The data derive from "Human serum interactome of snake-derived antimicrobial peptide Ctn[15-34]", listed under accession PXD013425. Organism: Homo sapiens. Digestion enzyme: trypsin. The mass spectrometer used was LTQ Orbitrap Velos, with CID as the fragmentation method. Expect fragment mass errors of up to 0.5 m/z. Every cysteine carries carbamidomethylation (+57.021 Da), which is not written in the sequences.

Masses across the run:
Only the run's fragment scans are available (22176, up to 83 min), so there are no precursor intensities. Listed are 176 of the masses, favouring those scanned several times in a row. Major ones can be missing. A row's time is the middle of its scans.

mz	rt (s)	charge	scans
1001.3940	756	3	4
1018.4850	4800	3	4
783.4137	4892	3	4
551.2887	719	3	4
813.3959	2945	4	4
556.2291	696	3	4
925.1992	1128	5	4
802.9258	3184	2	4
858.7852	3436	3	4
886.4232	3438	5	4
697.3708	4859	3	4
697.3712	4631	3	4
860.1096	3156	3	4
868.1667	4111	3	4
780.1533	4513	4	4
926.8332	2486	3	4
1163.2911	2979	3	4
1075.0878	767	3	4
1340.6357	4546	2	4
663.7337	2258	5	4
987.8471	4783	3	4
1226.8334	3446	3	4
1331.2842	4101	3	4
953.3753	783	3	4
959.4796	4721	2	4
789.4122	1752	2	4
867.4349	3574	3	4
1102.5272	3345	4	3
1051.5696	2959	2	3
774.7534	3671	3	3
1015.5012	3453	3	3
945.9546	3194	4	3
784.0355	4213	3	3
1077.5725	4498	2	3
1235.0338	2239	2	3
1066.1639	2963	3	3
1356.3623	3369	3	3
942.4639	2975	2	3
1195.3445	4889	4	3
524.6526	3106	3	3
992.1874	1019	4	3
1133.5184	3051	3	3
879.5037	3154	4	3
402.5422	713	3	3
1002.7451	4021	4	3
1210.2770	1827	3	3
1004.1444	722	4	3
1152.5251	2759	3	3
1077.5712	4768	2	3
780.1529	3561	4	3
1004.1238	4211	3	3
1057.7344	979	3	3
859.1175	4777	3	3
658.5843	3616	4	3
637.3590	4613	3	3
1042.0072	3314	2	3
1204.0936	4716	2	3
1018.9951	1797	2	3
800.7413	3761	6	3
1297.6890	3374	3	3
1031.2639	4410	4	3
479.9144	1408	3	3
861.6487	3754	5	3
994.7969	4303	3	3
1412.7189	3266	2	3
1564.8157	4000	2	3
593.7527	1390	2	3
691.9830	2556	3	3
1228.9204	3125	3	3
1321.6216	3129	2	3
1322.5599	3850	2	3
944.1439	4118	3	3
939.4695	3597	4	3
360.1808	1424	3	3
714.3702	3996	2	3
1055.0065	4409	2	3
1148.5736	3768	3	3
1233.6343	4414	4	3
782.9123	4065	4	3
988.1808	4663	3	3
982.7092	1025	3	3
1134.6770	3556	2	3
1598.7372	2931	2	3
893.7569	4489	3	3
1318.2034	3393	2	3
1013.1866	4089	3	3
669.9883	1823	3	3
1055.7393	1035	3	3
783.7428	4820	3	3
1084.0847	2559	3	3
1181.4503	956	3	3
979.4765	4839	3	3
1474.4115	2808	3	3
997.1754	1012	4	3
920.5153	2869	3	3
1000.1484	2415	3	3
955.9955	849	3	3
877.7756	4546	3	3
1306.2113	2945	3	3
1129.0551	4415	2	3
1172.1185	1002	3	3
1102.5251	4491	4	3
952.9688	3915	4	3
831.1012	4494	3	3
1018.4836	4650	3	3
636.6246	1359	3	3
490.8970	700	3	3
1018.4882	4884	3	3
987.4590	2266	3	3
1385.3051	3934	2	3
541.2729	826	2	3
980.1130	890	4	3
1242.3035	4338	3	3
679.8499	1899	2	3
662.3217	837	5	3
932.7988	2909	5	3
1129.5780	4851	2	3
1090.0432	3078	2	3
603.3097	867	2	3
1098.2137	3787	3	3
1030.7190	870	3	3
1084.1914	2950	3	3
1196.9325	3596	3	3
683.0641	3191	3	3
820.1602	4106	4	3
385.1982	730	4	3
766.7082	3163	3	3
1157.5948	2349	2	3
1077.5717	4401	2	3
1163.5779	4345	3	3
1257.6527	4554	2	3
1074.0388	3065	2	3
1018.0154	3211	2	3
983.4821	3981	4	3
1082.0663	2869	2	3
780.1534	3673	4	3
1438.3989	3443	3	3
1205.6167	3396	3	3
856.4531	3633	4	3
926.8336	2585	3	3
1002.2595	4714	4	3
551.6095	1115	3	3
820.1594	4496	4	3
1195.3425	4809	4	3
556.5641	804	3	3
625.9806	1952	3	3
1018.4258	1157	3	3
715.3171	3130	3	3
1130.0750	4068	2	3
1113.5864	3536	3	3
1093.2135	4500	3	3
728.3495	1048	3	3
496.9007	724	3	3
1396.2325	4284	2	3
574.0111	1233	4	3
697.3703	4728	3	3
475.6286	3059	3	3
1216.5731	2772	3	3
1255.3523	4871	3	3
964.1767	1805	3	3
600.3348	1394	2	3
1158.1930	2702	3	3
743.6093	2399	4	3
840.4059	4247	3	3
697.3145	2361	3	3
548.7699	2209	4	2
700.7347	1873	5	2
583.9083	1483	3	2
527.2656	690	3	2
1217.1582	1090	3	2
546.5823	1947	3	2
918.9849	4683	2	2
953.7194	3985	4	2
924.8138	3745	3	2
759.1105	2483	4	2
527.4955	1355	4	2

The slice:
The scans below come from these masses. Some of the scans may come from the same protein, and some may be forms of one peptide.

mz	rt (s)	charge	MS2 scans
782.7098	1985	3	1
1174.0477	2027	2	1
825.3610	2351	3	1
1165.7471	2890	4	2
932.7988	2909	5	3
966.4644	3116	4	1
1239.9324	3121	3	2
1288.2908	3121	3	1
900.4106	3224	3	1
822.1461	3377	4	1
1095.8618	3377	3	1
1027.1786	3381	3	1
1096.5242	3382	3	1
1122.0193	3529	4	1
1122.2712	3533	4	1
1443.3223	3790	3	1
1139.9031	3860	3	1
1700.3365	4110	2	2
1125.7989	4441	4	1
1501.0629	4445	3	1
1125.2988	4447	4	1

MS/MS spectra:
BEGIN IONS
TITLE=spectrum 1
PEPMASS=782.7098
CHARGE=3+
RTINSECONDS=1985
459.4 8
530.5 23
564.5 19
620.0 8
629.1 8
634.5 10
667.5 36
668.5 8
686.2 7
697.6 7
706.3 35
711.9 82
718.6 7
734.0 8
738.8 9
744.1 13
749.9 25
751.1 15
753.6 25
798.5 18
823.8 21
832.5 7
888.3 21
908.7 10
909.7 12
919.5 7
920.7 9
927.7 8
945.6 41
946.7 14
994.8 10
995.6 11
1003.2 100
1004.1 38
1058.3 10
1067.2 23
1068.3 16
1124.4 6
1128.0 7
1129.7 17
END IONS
Candidates:
* VNKDDEEFIESNKMHAINGR (0.99)
From: Ceruloplasmin (CP, P00450)
Fragment annotation:
ion	m/z
y4	459.4
y5	530.5
y6	667.5
y7	798.5
y10(2+)	564.5
y11(2+)	629.1
y14(2+)	823.8
y15(2+)	888.3
y16(2+)	945.6
y17(2+)	1003.2
y18(2+)	1067.2
y18(3+)	711.9
y19(2+)	1124.4
y11-H2O(2+)	620.0
y19(3+) or y13-H2O(2+)	749.9
b18(2+) or y18-H2O(2+)	1058.3
y6 M+1	668.5

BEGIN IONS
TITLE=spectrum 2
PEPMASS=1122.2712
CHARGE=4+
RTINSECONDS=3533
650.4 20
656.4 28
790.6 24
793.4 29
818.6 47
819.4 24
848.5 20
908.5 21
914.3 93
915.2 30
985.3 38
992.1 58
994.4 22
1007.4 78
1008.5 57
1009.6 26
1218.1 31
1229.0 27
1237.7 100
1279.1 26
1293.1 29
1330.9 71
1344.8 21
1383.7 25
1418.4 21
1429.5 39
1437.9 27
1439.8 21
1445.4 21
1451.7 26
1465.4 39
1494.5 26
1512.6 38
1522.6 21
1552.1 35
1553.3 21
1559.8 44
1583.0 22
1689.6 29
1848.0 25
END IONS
Candidates:
* RDTANLFPQTSLTLHMWPDTEGTFN(+0.98)VECLTTDHYTGGMK (0.35)
* RDTANLFPQTSLTLHMWPDTEGTFNVECLTTDHYTGGMK selected as M+1 (0.25)
* RDTAN(+0.98)LFPQTSLTLHMWPDTEGTFNVECLTTDHYTGGMK (0.10)
* RDTANLFPQ(+0.98)TSLTLHMWPDTEGTFNVECLTTDHYTGGMK (0.05)
From: Ceruloplasmin (CP, P00450), if the peptide is right
Fragment annotation (first sequence):
ion	m/z
y6	656.4
y7	793.4
y8	908.5
y12	1383.7
y13	1512.6
y22(2+)	1237.7
y23(2+)	1330.9
b7	818.6
b12	1344.8
b15(2+)	848.5
b16(2+)	914.3
b17(2+)	1007.4
b27(2+)	1552.1
b25-H2O(2+)	1429.5
b7 M+1	819.4

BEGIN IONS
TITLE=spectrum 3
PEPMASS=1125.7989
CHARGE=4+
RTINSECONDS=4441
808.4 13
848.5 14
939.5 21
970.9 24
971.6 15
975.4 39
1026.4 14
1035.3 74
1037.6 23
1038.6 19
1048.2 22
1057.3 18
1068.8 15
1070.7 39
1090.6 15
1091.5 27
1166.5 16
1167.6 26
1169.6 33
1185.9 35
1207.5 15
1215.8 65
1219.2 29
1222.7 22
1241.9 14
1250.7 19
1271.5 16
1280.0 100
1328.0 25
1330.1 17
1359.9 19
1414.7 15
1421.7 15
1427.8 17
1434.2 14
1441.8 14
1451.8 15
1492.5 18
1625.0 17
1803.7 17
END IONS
Candidates:
* NYRIDTINLFPATLFDAYMVAQNPGEWMLSCQ(+0.98)NLNHLK selected as M+1 (0.25)
* NYRIDTIN(+0.98)LFPATLFDAYMVAQNPGEWMLSCQNLNHLK selected as M+1 (0.20)
From: Ceruloplasmin (CP, P00450), if the peptide is right
Fragment annotation (first sequence):
ion	m/z
y16(2+)	971.6
y17(2+)	1035.3
y20(2+)	1185.9
y24(2+)	1434.2
b10	1250.7
b21(2+)	1215.8
b37(3+)	1451.8
a7	848.5
a10	1222.7
b22(2+) or y33(3+)	1280.0

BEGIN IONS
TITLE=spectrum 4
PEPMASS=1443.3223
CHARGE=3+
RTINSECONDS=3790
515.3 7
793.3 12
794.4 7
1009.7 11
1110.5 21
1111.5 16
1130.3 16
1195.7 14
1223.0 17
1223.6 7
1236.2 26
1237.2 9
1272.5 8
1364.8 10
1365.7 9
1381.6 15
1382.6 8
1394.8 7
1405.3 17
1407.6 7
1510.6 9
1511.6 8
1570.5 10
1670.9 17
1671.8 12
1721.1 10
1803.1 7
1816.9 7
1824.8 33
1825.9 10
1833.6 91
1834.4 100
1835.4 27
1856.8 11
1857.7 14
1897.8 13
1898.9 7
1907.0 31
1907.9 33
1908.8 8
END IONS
Candidates:
* DTANLFPQTSLTLHMWPDTEGTFN(-17.03)VECLTTDHYTGGM(+15.99)K (0.15)
* DTANLFPQTSLTLHM(+15.99)WPDTEGTFN(-17.03)VECLTTDHYTGGMK (0.15)
The peaks do not settle the modification site.
From: Ceruloplasmin (CP, P00450), if the peptide is right
Fragment annotation (first sequence):
ion	m/z
y20(2+)	1130.3
y27(2+)	1570.5
y30(2+)	1721.1
y32(2+)	1833.6
y32(3+)	1223.0
y33(2+)	1907.0
y37(3+)	1405.3
b5	515.3
b16	1856.8
y12-H2O	1381.6
y13-H2O	1510.6
y32-H2O(2+)	1824.8
b12-NH3	1272.5
b15 or y29(2+)	1670.9
y13-H2O M+1	1511.6
b16 M+1	1857.7

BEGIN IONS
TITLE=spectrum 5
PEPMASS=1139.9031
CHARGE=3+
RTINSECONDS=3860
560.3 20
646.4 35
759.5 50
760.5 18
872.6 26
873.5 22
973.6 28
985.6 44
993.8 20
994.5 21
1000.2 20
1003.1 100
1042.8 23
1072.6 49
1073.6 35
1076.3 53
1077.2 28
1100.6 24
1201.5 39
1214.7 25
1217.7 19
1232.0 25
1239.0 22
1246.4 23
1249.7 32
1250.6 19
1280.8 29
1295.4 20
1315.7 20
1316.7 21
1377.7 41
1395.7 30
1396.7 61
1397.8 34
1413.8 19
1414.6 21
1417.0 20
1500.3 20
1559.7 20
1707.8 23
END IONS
Candidates:
* QKDVDKEFYLFPTVFDEN(+0.98)ESLLLEDNIR (0.50)
* QKDVDKEFYLFPTVFDENESLLLEDNIR selected as M+1 (0.30)
Deamidation and a 13C precursor both add about 1 Da.
From: Ceruloplasmin (CP, P00450), if the peptide is right
Fragment annotation (first sequence):
ion	m/z
y5	646.4
y6	759.5
y7	872.6
y8	985.6
y9	1072.6
y10	1201.5
y11	1316.7
y14	1707.8
y17(2+)	1003.1
y20(2+)	1214.7
y23(2+)	1417.0
b11	1413.8
b8-NH3	973.6
b11-H2O	1395.7
b11-NH3	1396.7
b17-H2O(2+)	1042.8
b23-H2O(2+)	1377.7
y6 M+1	760.5
y9 M+1	1073.6
b11-NH3 M+1	1397.8
b11 M+1	1414.6

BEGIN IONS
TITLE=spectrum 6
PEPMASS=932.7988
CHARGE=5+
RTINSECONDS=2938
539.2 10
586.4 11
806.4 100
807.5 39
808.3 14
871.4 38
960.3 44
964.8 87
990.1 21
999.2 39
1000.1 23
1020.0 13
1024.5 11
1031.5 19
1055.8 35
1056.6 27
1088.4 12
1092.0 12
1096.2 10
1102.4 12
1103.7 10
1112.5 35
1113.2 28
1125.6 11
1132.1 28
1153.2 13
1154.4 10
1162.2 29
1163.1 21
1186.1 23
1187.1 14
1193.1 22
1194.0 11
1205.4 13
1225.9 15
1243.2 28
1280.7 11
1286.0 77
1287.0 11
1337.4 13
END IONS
Candidates:
* MFTTAPDQVDKEDEDFQESNKMHSMN(+0.98)GFMYGNQPGLTMCK (0.20)
* MFTTAPDQVDKEDEDFQESNKMHSMNGFMYGNQPGLTMCK selected as M+1 (0.10)
* MFTTAPDQVDKEDEDFQESNKMHSMNGFMYGN(+0.98)QPGLTMCK (0.10)
* MFTTAPDQVDKEDEDFQESN(+0.98)KMHSMNGFMYGNQPGLTMCK (0.05)
From: Ceruloplasmin (CP, P00450), if the peptide is right
Fragment annotation (first sequence):
ion	m/z
y4	539.2
y7	806.4
b26(3+)	1020.0
b32(3+)	1243.2
y9-NH3	1031.5
b10-H2O or y10-NH3	1088.4
y7 M+1	807.5

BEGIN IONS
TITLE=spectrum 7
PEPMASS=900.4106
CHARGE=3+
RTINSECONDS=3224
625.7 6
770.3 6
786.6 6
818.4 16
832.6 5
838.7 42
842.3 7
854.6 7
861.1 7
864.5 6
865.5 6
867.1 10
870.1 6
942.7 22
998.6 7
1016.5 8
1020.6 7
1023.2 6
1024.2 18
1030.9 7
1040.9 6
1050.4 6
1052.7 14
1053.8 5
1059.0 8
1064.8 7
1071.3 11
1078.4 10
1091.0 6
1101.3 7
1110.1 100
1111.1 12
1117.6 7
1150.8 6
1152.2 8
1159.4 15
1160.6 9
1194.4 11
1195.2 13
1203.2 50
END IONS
Candidates:
* MYSVN(+0.98)GYTFGSLPGLSM(+15.99)CAEDRVK (0.70)
* MYSVN(+0.98)GYTFGSLP(+15.99)GLSMCAEDRVK (0.10)
The peaks do not settle the modification site.
From: Ceruloplasmin (CP, P00450)
Fragment annotation (first sequence):
ion	m/z
y8	1024.2
y15(2+)	818.4
y17(2+)	942.7
y19(2+)	1052.7
y20(2+)	1110.1
y21(2+)	1159.4
y22(2+)	1203.2
b16(2+)	838.7
y22-NH3(2+) or y22-H2O(2+)	1194.4

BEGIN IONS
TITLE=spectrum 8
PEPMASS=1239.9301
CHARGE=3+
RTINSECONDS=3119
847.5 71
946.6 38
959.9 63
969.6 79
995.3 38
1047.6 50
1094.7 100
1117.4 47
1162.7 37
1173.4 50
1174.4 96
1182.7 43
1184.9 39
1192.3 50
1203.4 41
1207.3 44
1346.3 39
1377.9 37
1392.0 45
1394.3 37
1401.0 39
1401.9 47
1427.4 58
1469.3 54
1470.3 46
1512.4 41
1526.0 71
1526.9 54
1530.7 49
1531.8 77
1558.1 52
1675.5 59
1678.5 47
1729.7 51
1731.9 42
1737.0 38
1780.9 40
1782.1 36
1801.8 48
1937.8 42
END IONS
Candidates:
* TPGIWLLHCHVTDHIHAGMETTYTVLQNEDTK (0.90)
From: Ceruloplasmin (CP, P00450)
Fragment annotation:
ion	m/z
y7	847.5
y8	946.6
y9	1047.6
y15	1729.7
y17	1937.8
y17(2+)	969.6
y19(2+)	1094.7
y24(2+)	1401.0
y25(2+)	1469.3
y26(2+)	1526.0
y28(2+)	1675.5
y28(3+)	1117.4
y29(2+)	1731.9
b13	1530.7
b15	1780.9
b16(2+)	959.9
b17(2+)	995.3
b29(2+)	1678.5

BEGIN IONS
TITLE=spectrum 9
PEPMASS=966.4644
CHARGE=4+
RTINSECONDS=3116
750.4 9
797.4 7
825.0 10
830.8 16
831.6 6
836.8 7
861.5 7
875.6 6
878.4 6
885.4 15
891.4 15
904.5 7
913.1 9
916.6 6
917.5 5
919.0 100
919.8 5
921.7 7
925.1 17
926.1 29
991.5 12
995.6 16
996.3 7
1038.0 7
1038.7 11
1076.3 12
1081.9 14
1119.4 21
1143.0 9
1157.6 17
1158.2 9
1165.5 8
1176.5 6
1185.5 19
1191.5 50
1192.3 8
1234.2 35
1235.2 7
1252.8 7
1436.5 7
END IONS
Candidates:
* TPGIWLLHCHVTDHIHAGMETTYTVLQNEDTKSG selected as M+1 (0.90)
From: Ceruloplasmin (CP, P00450)
Fragment annotation:
ion	m/z
y7	750.4
y8	878.4
y9	991.5
y11	1191.5
y30(3+)	1165.5
b24(3+)	925.1
b25(2+)	1436.5
b28(3+)	1076.3
b29(3+)	1119.4
b32(3+)	1234.2
b24-H2O(3+)	919.0
b23(3+) or b15(2+)	891.4
y21-H2O(2+) or b30(3+)	1157.6
y11 M+1	1192.3

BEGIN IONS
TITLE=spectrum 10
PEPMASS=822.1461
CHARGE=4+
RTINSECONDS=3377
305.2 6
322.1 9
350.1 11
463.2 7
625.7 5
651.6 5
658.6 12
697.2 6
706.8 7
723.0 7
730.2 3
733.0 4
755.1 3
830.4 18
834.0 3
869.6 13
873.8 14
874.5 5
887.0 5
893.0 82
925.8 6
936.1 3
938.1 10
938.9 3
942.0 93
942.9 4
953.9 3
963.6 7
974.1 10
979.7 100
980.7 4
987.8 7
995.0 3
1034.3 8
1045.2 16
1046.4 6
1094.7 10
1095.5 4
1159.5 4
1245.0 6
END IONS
Candidates:
* WYLFGMGNEVDVHAAFFHGQALTNKNYR (0.99)
From: Ceruloplasmin (CP, P00450)
Fragment annotation:
ion	m/z
y11(2+)	651.6
y14(2+)	834.0
y15(2+)	869.6
y16(2+)	938.1
y17(2+)	987.8
y18(2+)	1045.2
y19(2+)	1094.7
y19(3+)	730.2
y22(3+)	830.4
y23(3+)	873.8
y24(3+)	893.0
y25(3+)	942.0
y27(3+)	1034.3
b2	350.1
b3	463.2
a2	322.1
y8 or y26(3+)	979.7

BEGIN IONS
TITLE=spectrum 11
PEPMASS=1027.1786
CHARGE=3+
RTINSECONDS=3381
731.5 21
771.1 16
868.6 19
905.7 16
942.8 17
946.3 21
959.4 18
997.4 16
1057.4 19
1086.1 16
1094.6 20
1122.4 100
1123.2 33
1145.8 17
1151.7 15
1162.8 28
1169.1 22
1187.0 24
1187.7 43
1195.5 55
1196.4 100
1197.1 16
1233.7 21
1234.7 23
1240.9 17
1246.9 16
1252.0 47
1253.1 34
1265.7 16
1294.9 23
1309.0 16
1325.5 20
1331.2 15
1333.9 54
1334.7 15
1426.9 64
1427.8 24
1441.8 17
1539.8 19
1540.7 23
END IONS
Candidates:
* VKWYLFGMGNEVDVHAAFFHGQALTNK (0.99)
From: Ceruloplasmin (CP, P00450)
Fragment annotation:
ion	m/z
y7	731.5
y8	868.6
y10	1162.8
y11	1233.7
y13	1441.8
y14	1540.7
y14(2+)	771.1
y17(2+)	942.8
y21(2+)	1122.4
y22(2+)	1195.5
y23(2+)	1252.0
y24(2+)	1333.9
y25(2+)	1426.9
b13	1539.8
b17(2+)	959.4
b11 or y24-NH3(2+)	1325.5

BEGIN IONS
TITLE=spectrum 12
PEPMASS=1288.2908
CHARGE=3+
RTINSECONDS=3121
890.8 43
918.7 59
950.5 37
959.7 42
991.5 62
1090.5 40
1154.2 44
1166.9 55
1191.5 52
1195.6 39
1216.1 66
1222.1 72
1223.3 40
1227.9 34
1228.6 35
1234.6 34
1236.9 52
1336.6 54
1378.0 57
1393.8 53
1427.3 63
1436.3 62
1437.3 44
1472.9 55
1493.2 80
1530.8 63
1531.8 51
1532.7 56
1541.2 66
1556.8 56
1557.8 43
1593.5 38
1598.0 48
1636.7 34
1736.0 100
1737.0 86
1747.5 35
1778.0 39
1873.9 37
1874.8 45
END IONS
Candidates:
* TPGIWLLHCHVTDHIHAGMETTYTVLQNEDTKSG selected as M+1 (0.90)
From: Ceruloplasmin (CP, P00450)
Fragment annotation:
ion	m/z
y9	991.5
y10	1090.5
y11	1191.5
y14	1556.8
y17	1873.9
y21(2+)	1166.9
y26(2+)	1472.9
y27(2+)	1541.2
y28(2+)	1598.0
y30(2+)	1747.5
y32(3+)	1222.1
b8	918.7
b13	1530.8
b16(2+)	959.7
b25(2+)	1436.3
b30(2+)	1736.0
b13 M+1	1531.8
y14 M+1	1557.8
y17 M+1	1874.8

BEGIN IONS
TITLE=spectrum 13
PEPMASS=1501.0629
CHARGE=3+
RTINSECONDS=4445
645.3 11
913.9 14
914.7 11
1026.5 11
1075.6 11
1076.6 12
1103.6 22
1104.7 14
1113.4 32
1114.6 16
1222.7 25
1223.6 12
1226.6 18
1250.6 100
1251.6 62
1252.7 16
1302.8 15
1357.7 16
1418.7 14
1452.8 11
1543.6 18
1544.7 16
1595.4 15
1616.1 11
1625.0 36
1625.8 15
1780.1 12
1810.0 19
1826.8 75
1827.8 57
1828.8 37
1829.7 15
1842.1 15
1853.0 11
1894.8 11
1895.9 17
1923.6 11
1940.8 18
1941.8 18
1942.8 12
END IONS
Candidates:
* NYRIDTINLFPATLFDAYMVAQN(+0.98)PGEWMLSCQNLNHLK selected as M+2 (0.45)
* N(+0.98)YRIDTINLFPATLFDAYMVAQNPGEWMLSCQNLNHLK selected as M+2 (0.15)
* NYRIDTIN(+0.98)LFPATLFDAYMVAQNPGEWMLSCQNLNHLK selected as M+2 (0.15)
* NYRIDTINLFPATLFDAYMVAQNPGEWMLSCQNLNHLK selected as M+3 (0.10)
Deamidation and a 13C precursor both add about 1 Da.
From: Ceruloplasmin (CP, P00450)
Fragment annotation (first sequence):
ion	m/z
y8	1026.5
y9	1113.4
y10	1226.6
y11	1357.7
y12	1543.6
y15	1826.8
y15(2+)	913.9
y16	1941.8
y28(2+)	1625.0
b9	1103.6
b10	1250.6
b12	1418.7
b16	1894.8
b5-NH3	645.3
a9	1075.6
a10	1222.7
b9 M+1	1104.7
y9 M+1	1114.6
b10 M+1	1251.6
y12 M+1	1544.7
y15 M+1	1827.8
y16 M+1	1942.8

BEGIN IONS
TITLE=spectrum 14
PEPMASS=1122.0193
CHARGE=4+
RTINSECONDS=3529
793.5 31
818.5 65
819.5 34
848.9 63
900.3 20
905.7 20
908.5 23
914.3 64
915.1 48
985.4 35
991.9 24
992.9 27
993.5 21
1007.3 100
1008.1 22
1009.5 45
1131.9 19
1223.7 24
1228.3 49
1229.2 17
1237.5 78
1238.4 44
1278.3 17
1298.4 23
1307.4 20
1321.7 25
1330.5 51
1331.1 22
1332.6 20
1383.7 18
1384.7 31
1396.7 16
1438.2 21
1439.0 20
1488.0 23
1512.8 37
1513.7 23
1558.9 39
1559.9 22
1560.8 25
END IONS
Candidates:
* RDTANLFPQTSLTLHMWPDTEGTFNVECLTTDHYTGGMK (0.90)
From: Ceruloplasmin (CP, P00450)
Fragment annotation:
ion	m/z
y7	793.5
y8	908.5
y9	1009.5
y11	1223.7
y12	1383.7
y13	1512.8
y22(2+)	1237.5
y23(2+)	1330.5
b7	818.5
b14	1558.9
b15(2+)	848.9
b16(2+)	914.3
b17(2+)	1007.3
b21(2+)	1228.3
b23(2+)	1307.4
b36(3+)	1384.7
b23-H2O(2+)	1298.4
b7 M+1	819.5
y13 M+1	1513.7
b14 M+1	1559.9

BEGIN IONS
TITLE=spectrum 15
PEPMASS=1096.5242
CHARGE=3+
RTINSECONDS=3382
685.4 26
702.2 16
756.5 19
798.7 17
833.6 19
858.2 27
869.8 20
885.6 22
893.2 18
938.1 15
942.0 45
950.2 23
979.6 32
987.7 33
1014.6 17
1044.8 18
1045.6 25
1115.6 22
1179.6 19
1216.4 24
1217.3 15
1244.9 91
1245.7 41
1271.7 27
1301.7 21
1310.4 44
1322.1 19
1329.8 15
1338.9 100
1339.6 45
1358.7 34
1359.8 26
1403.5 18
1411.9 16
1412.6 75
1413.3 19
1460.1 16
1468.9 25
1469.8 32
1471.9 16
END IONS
Candidates:
* WYLFGMGN(+0.98)EVDVHAAFFHGQALTNKNYR selected as M+1 (0.60)
* WYLFGMGNEVDVHAAFFHGQ(+0.98)ALTNKNYR selected as M+1 (0.25)
From: Ceruloplasmin (CP, P00450)
Fragment annotation (first sequence):
ion	m/z
y8	979.6
y11	1301.7
y15(2+)	869.8
y16(2+)	938.1
y17(2+)	987.7
y21(2+)	1216.4
y22(2+)	1244.9
y24(2+)	1338.9
y24(3+)	893.2
b12 or y25(2+)	1412.6

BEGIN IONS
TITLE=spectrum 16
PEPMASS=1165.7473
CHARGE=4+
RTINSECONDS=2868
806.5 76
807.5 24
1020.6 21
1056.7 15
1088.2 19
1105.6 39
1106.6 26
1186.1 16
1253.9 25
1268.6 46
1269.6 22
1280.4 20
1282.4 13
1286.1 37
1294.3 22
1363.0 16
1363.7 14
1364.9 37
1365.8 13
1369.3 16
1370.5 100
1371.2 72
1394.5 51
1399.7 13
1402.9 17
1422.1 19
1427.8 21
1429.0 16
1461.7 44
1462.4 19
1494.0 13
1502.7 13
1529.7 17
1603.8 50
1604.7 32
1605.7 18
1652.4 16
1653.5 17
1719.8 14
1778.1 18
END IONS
Candidates:
* MFTTAPDQVDKEDEDFQESNKMHSMN(+0.98)GFMYGNQPGLTMCK (0.35)
* MFTTAPDQVDKEDEDFQESNKMHSMNGFMYGNQPGLTMCK selected as M+1 (0.15)
* MFTTAPDQVDKEDEDFQESN(+0.98)KMHSMNGFMYGNQPGLTMCK (0.10)
* MFTTAPDQVDKEDEDFQ(+0.98)ESNKMHSMNGFMYGNQPGLTMCK (0.05)
From: Ceruloplasmin (CP, P00450), if the peptide is right
Fragment annotation (first sequence):
ion	m/z
y7	806.5
y10	1105.6
y11	1268.6
y12	1399.7
y14	1603.8
y35(3+)	1370.5
y37(3+)	1427.8
b12	1363.7
b22(2+)	1294.3
b23(2+)	1363.0
b28(3+)	1088.2
y38(3+) or b13-NH3	1461.7
y30(2+) or b30(2+)	1778.1
y7 M+1	807.5
y11 M+1	1269.6
y14 M+1	1604.7

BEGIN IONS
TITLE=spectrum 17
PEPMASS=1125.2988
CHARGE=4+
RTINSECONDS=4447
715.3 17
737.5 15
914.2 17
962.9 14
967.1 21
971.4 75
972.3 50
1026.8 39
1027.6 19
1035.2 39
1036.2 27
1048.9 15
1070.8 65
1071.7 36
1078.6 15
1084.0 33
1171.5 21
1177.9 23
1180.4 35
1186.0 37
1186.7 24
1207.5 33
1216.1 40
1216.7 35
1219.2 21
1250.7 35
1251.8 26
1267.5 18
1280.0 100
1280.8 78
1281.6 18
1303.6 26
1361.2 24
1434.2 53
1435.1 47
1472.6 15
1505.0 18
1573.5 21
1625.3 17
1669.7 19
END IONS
Candidates:
* NYRIDTINLFPATLFDAYMVAQNPGEWMLSCQNLNHLK (0.90)
From: Ceruloplasmin (CP, P00450)
Fragment annotation:
ion	m/z
y8	1026.8
y15(2+)	914.2
y17(2+)	1035.2
y18(2+)	1070.8
y20(2+)	1186.0
y21(2+)	1267.5
y24(2+)	1434.2
y28(2+)	1625.3
b10	1250.7
b20(2+)	1180.4
b21(2+)	1216.1
b20-NH3(2+) or b20-H2O(2+)	1171.5
b22(2+) or y33(3+)	1280.0
y8 M+1	1027.6
b10 M+1	1251.8

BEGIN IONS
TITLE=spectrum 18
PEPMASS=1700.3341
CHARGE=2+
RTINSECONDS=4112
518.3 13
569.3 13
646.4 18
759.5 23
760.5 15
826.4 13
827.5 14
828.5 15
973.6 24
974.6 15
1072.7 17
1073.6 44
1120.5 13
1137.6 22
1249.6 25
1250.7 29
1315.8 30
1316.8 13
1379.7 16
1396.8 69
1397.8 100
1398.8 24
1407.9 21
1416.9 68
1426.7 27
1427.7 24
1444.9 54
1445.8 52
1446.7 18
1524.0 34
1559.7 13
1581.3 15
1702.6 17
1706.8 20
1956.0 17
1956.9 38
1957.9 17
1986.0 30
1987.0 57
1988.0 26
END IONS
Candidates:
* (-17.03)-QKDVDKEFYLFPTVFDENESLLLEDNIR (0.90)
From: Ceruloplasmin (CP, P00450)
Fragment annotation:
ion	m/z
y5	646.4
y6	759.5
y9	1072.7
y11	1315.8
y12	1444.9
y13	1559.7
y14	1706.8
b5	569.3
b7	826.4
b8	973.6
b10	1249.6
b11	1396.8
b16	1956.0
y12-H2O	1426.7
y17-NH3	1987.0
b11-NH3	1379.7
y6 M+1	760.5
b8 M+1	974.6
y11 M+1	1316.8
y12-H2O M+1	1427.7
y12 M+1	1445.8
y17-NH3 M+1	1988.0

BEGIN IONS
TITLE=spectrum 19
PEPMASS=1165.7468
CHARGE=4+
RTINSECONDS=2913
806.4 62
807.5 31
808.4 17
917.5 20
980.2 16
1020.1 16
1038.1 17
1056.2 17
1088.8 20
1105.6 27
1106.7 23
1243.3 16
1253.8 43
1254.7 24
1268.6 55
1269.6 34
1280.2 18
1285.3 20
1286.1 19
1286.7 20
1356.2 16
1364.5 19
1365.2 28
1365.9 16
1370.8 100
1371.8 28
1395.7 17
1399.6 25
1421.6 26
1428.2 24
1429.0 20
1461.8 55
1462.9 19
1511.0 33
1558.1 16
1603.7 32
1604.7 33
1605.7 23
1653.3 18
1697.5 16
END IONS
Candidates:
* MFTTAPDQVDKEDEDFQESNKMHSMN(+0.98)GFMYGNQPGLTMCK (0.40)
* MFTTAPDQVDKEDEDFQESNKMHSMNGFMYGNQPGLTMCK selected as M+1 (0.30)
* MFTTAPDQVDKEDEDFQESN(+0.98)KMHSMNGFMYGNQPGLTMCK (0.05)
From: Ceruloplasmin (CP, P00450), if the peptide is right
Fragment annotation (first sequence):
ion	m/z
y7	806.4
y10	1105.6
y11	1268.6
y12	1399.6
y14	1603.7
y25(3+)	980.2
b26(3+)	1020.1
b27(2+)	1558.1
y8-NH3	917.5
b22-H2O(2+)	1285.3
y7 M+1	807.5
y10 M+1	1106.7
y11 M+1	1269.6
y14 M+1	1604.7

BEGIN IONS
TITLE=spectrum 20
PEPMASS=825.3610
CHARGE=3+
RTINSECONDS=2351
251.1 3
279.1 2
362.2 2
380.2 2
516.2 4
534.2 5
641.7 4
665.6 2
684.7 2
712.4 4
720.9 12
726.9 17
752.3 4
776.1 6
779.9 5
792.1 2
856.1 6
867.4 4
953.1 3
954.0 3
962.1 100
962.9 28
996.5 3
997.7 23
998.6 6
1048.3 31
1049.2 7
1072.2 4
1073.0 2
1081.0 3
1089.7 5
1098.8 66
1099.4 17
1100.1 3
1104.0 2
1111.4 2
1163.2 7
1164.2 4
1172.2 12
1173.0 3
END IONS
Candidates:
* MFTTAPDQVDKEDEDFQESNK (0.99)
From: Ceruloplasmin (CP, P00450)
Fragment annotation:
ion	m/z
y6	752.3
y7	867.4
y8	996.5
y9	1111.4
y13(2+)	792.1
y14(2+)	856.1
y16(2+)	962.1
y17(2+)	997.7
y18(2+)	1048.3
y19(2+)	1098.8
y20(2+)	1172.2
b2	279.1
b3	380.2
y19-H2O(3+)	726.9
b3-H2O	362.2
b5-H2O	534.2
b19-NH3(2+)	1099.4
a2	251.1

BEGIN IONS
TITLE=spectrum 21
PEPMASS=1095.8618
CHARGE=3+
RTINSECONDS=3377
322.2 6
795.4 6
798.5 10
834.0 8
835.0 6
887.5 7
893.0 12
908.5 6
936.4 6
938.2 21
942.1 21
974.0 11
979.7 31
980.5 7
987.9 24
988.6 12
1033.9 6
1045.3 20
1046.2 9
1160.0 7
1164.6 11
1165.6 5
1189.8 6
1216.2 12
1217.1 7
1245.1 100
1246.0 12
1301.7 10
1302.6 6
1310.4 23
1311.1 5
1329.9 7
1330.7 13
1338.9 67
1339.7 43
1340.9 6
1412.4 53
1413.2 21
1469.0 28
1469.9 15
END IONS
The same neutral mass as scan 10, in a different charge state and at about the same time. The peaks in common include that scan's y14(2+), y16(2+), y17(2+), y18(2+), y24(3+) and y25(3+).
Candidates:
* WYLFGMGNEVDVHAAFFHGQALTNKNYR (0.99)
From: Ceruloplasmin (CP, P00450)
Fragment annotation:
ion	m/z
y6	795.4
y7	908.5
y8	979.7
y10	1164.6
y11	1301.7
y14(2+)	834.0
y16(2+)	938.2
y17(2+)	987.9
y18(2+)	1045.3
y21(2+)	1216.2
y22(2+)	1245.1
y23(2+)	1310.4
y24(2+)	1338.9
y24(3+)	893.0
y25(2+)	1412.4
y25(3+)	942.1
y26(2+)	1469.0
b6	798.5
b21(2+)	1189.8
y24-H2O(2+)	1329.9
a2	322.2
y8 M+1	980.5
y10 M+1	1165.6
y11 M+1	1302.6

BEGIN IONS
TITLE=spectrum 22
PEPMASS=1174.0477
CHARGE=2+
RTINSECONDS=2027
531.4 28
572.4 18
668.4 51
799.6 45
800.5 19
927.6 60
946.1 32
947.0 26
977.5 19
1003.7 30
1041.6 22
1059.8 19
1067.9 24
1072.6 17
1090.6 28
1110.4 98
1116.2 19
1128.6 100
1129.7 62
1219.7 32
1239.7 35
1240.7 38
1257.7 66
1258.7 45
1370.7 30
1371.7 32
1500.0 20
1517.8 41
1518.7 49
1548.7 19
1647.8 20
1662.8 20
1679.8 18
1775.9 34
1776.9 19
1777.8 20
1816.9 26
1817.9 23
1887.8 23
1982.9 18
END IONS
Candidates:
* VNKDDEEFIESNKMHAIN(+0.98)GR (0.90)
From: Ceruloplasmin (CP, P00450)
Fragment annotation:
ion	m/z
y5	531.4
y6	668.4
y7	799.6
y8	927.6
y9	1041.6
y10	1128.6
y11	1257.7
y12	1370.7
y13	1517.8
y15	1775.9
y16(2+)	946.1
y17(2+)	1003.7
y18(2+)	1067.9
b5	572.4
b8	977.5
b9	1090.6
b10	1219.7
b13	1548.7
b14	1679.8
b15	1816.9
b16	1887.8
b9-H2O	1072.6
b14-NH3	1662.8
b17-H2O	1982.9
y7 M+1	800.5
y10 M+1	1129.7
y11 M+1	1258.7
y15 M+1	1776.9
b15 M+1	1817.9

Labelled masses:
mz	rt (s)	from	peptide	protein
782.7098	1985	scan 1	VNKDDEEFIESNKMHAINGR	CP
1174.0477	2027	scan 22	VNKDDEEFIESNKMHAIN(+0.98)GR	CP
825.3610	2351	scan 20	MFTTAPDQVDKEDEDFQESNK	CP
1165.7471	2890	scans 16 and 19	MFTTAPDQVDKEDEDFQESNKMHSMN(+0.98)GFMYGNQPGLTMCK (only a guess)	CP, if the peptide is right
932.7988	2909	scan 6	MFTTAPDQVDKEDEDFQESNKMHSMN(+0.98)GFMYGNQPGLTMCK (only a guess)	CP, if the peptide is right
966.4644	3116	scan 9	TPGIWLLHCHVTDHIHAGMETTYTVLQNEDTKSG selected as M+1	CP
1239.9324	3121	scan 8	TPGIWLLHCHVTDHIHAGMETTYTVLQNEDTK	CP
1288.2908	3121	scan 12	TPGIWLLHCHVTDHIHAGMETTYTVLQNEDTKSG selected as M+1	CP
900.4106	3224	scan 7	MYSVN(+0.98)GYTFGSLPGLSM(+15.99)CAEDRVK (site uncertain)	CP
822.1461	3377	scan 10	WYLFGMGNEVDVHAAFFHGQALTNKNYR	CP
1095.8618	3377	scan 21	WYLFGMGNEVDVHAAFFHGQALTNKNYR	CP
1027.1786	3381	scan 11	VKWYLFGMGNEVDVHAAFFHGQALTNK	CP
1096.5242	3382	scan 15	WYLFGMGN(+0.98)EVDVHAAFFHGQALTNKNYR selected as M+1 (uncertain)	CP
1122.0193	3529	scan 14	RDTANLFPQTSLTLHMWPDTEGTFNVECLTTDHYTGGMK	CP
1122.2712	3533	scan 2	RDTANLFPQTSLTLHMWPDTEGTFN(+0.98)VECLTTDHYTGGMK (only a guess)	CP, if the peptide is right
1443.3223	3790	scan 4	DTANLFPQTSLTLHMWPDTEGTFN(-17.03)VECLTTDHYTGGM(+15.99)K (only a guess)	CP, if the peptide is right
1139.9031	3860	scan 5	QKDVDKEFYLFPTVFDEN(+0.98)ESLLLEDNIR (uncertain)	CP, if the peptide is right
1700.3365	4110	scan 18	(-17.03)-QKDVDKEFYLFPTVFDENESLLLEDNIR	CP
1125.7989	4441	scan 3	NYRIDTINLFPATLFDAYMVAQNPGEWMLSCQ(+0.98)NLNHLK selected as M+1 (only a guess)	CP, if the peptide is right
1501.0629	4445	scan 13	NYRIDTINLFPATLFDAYMVAQN(+0.98)PGEWMLSCQNLNHLK selected as M+2 (uncertain)	CP
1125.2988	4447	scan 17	NYRIDTINLFPATLFDAYMVAQNPGEWMLSCQNLNHLK	CP

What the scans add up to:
- Scans 1, 7, 8, 9, 10, 11, 12, 13, 14, 15, 17, 18, 20, 21 and 22: 10 peptides of Ceruloplasmin (CP, P00450). These scans cover residues 259-345, 571-619, 672-710, 945-964 and 1032-1065 of its 1065 residues. Scans 2, 3, 4, 5, 6, 16 and 19 may belong here too.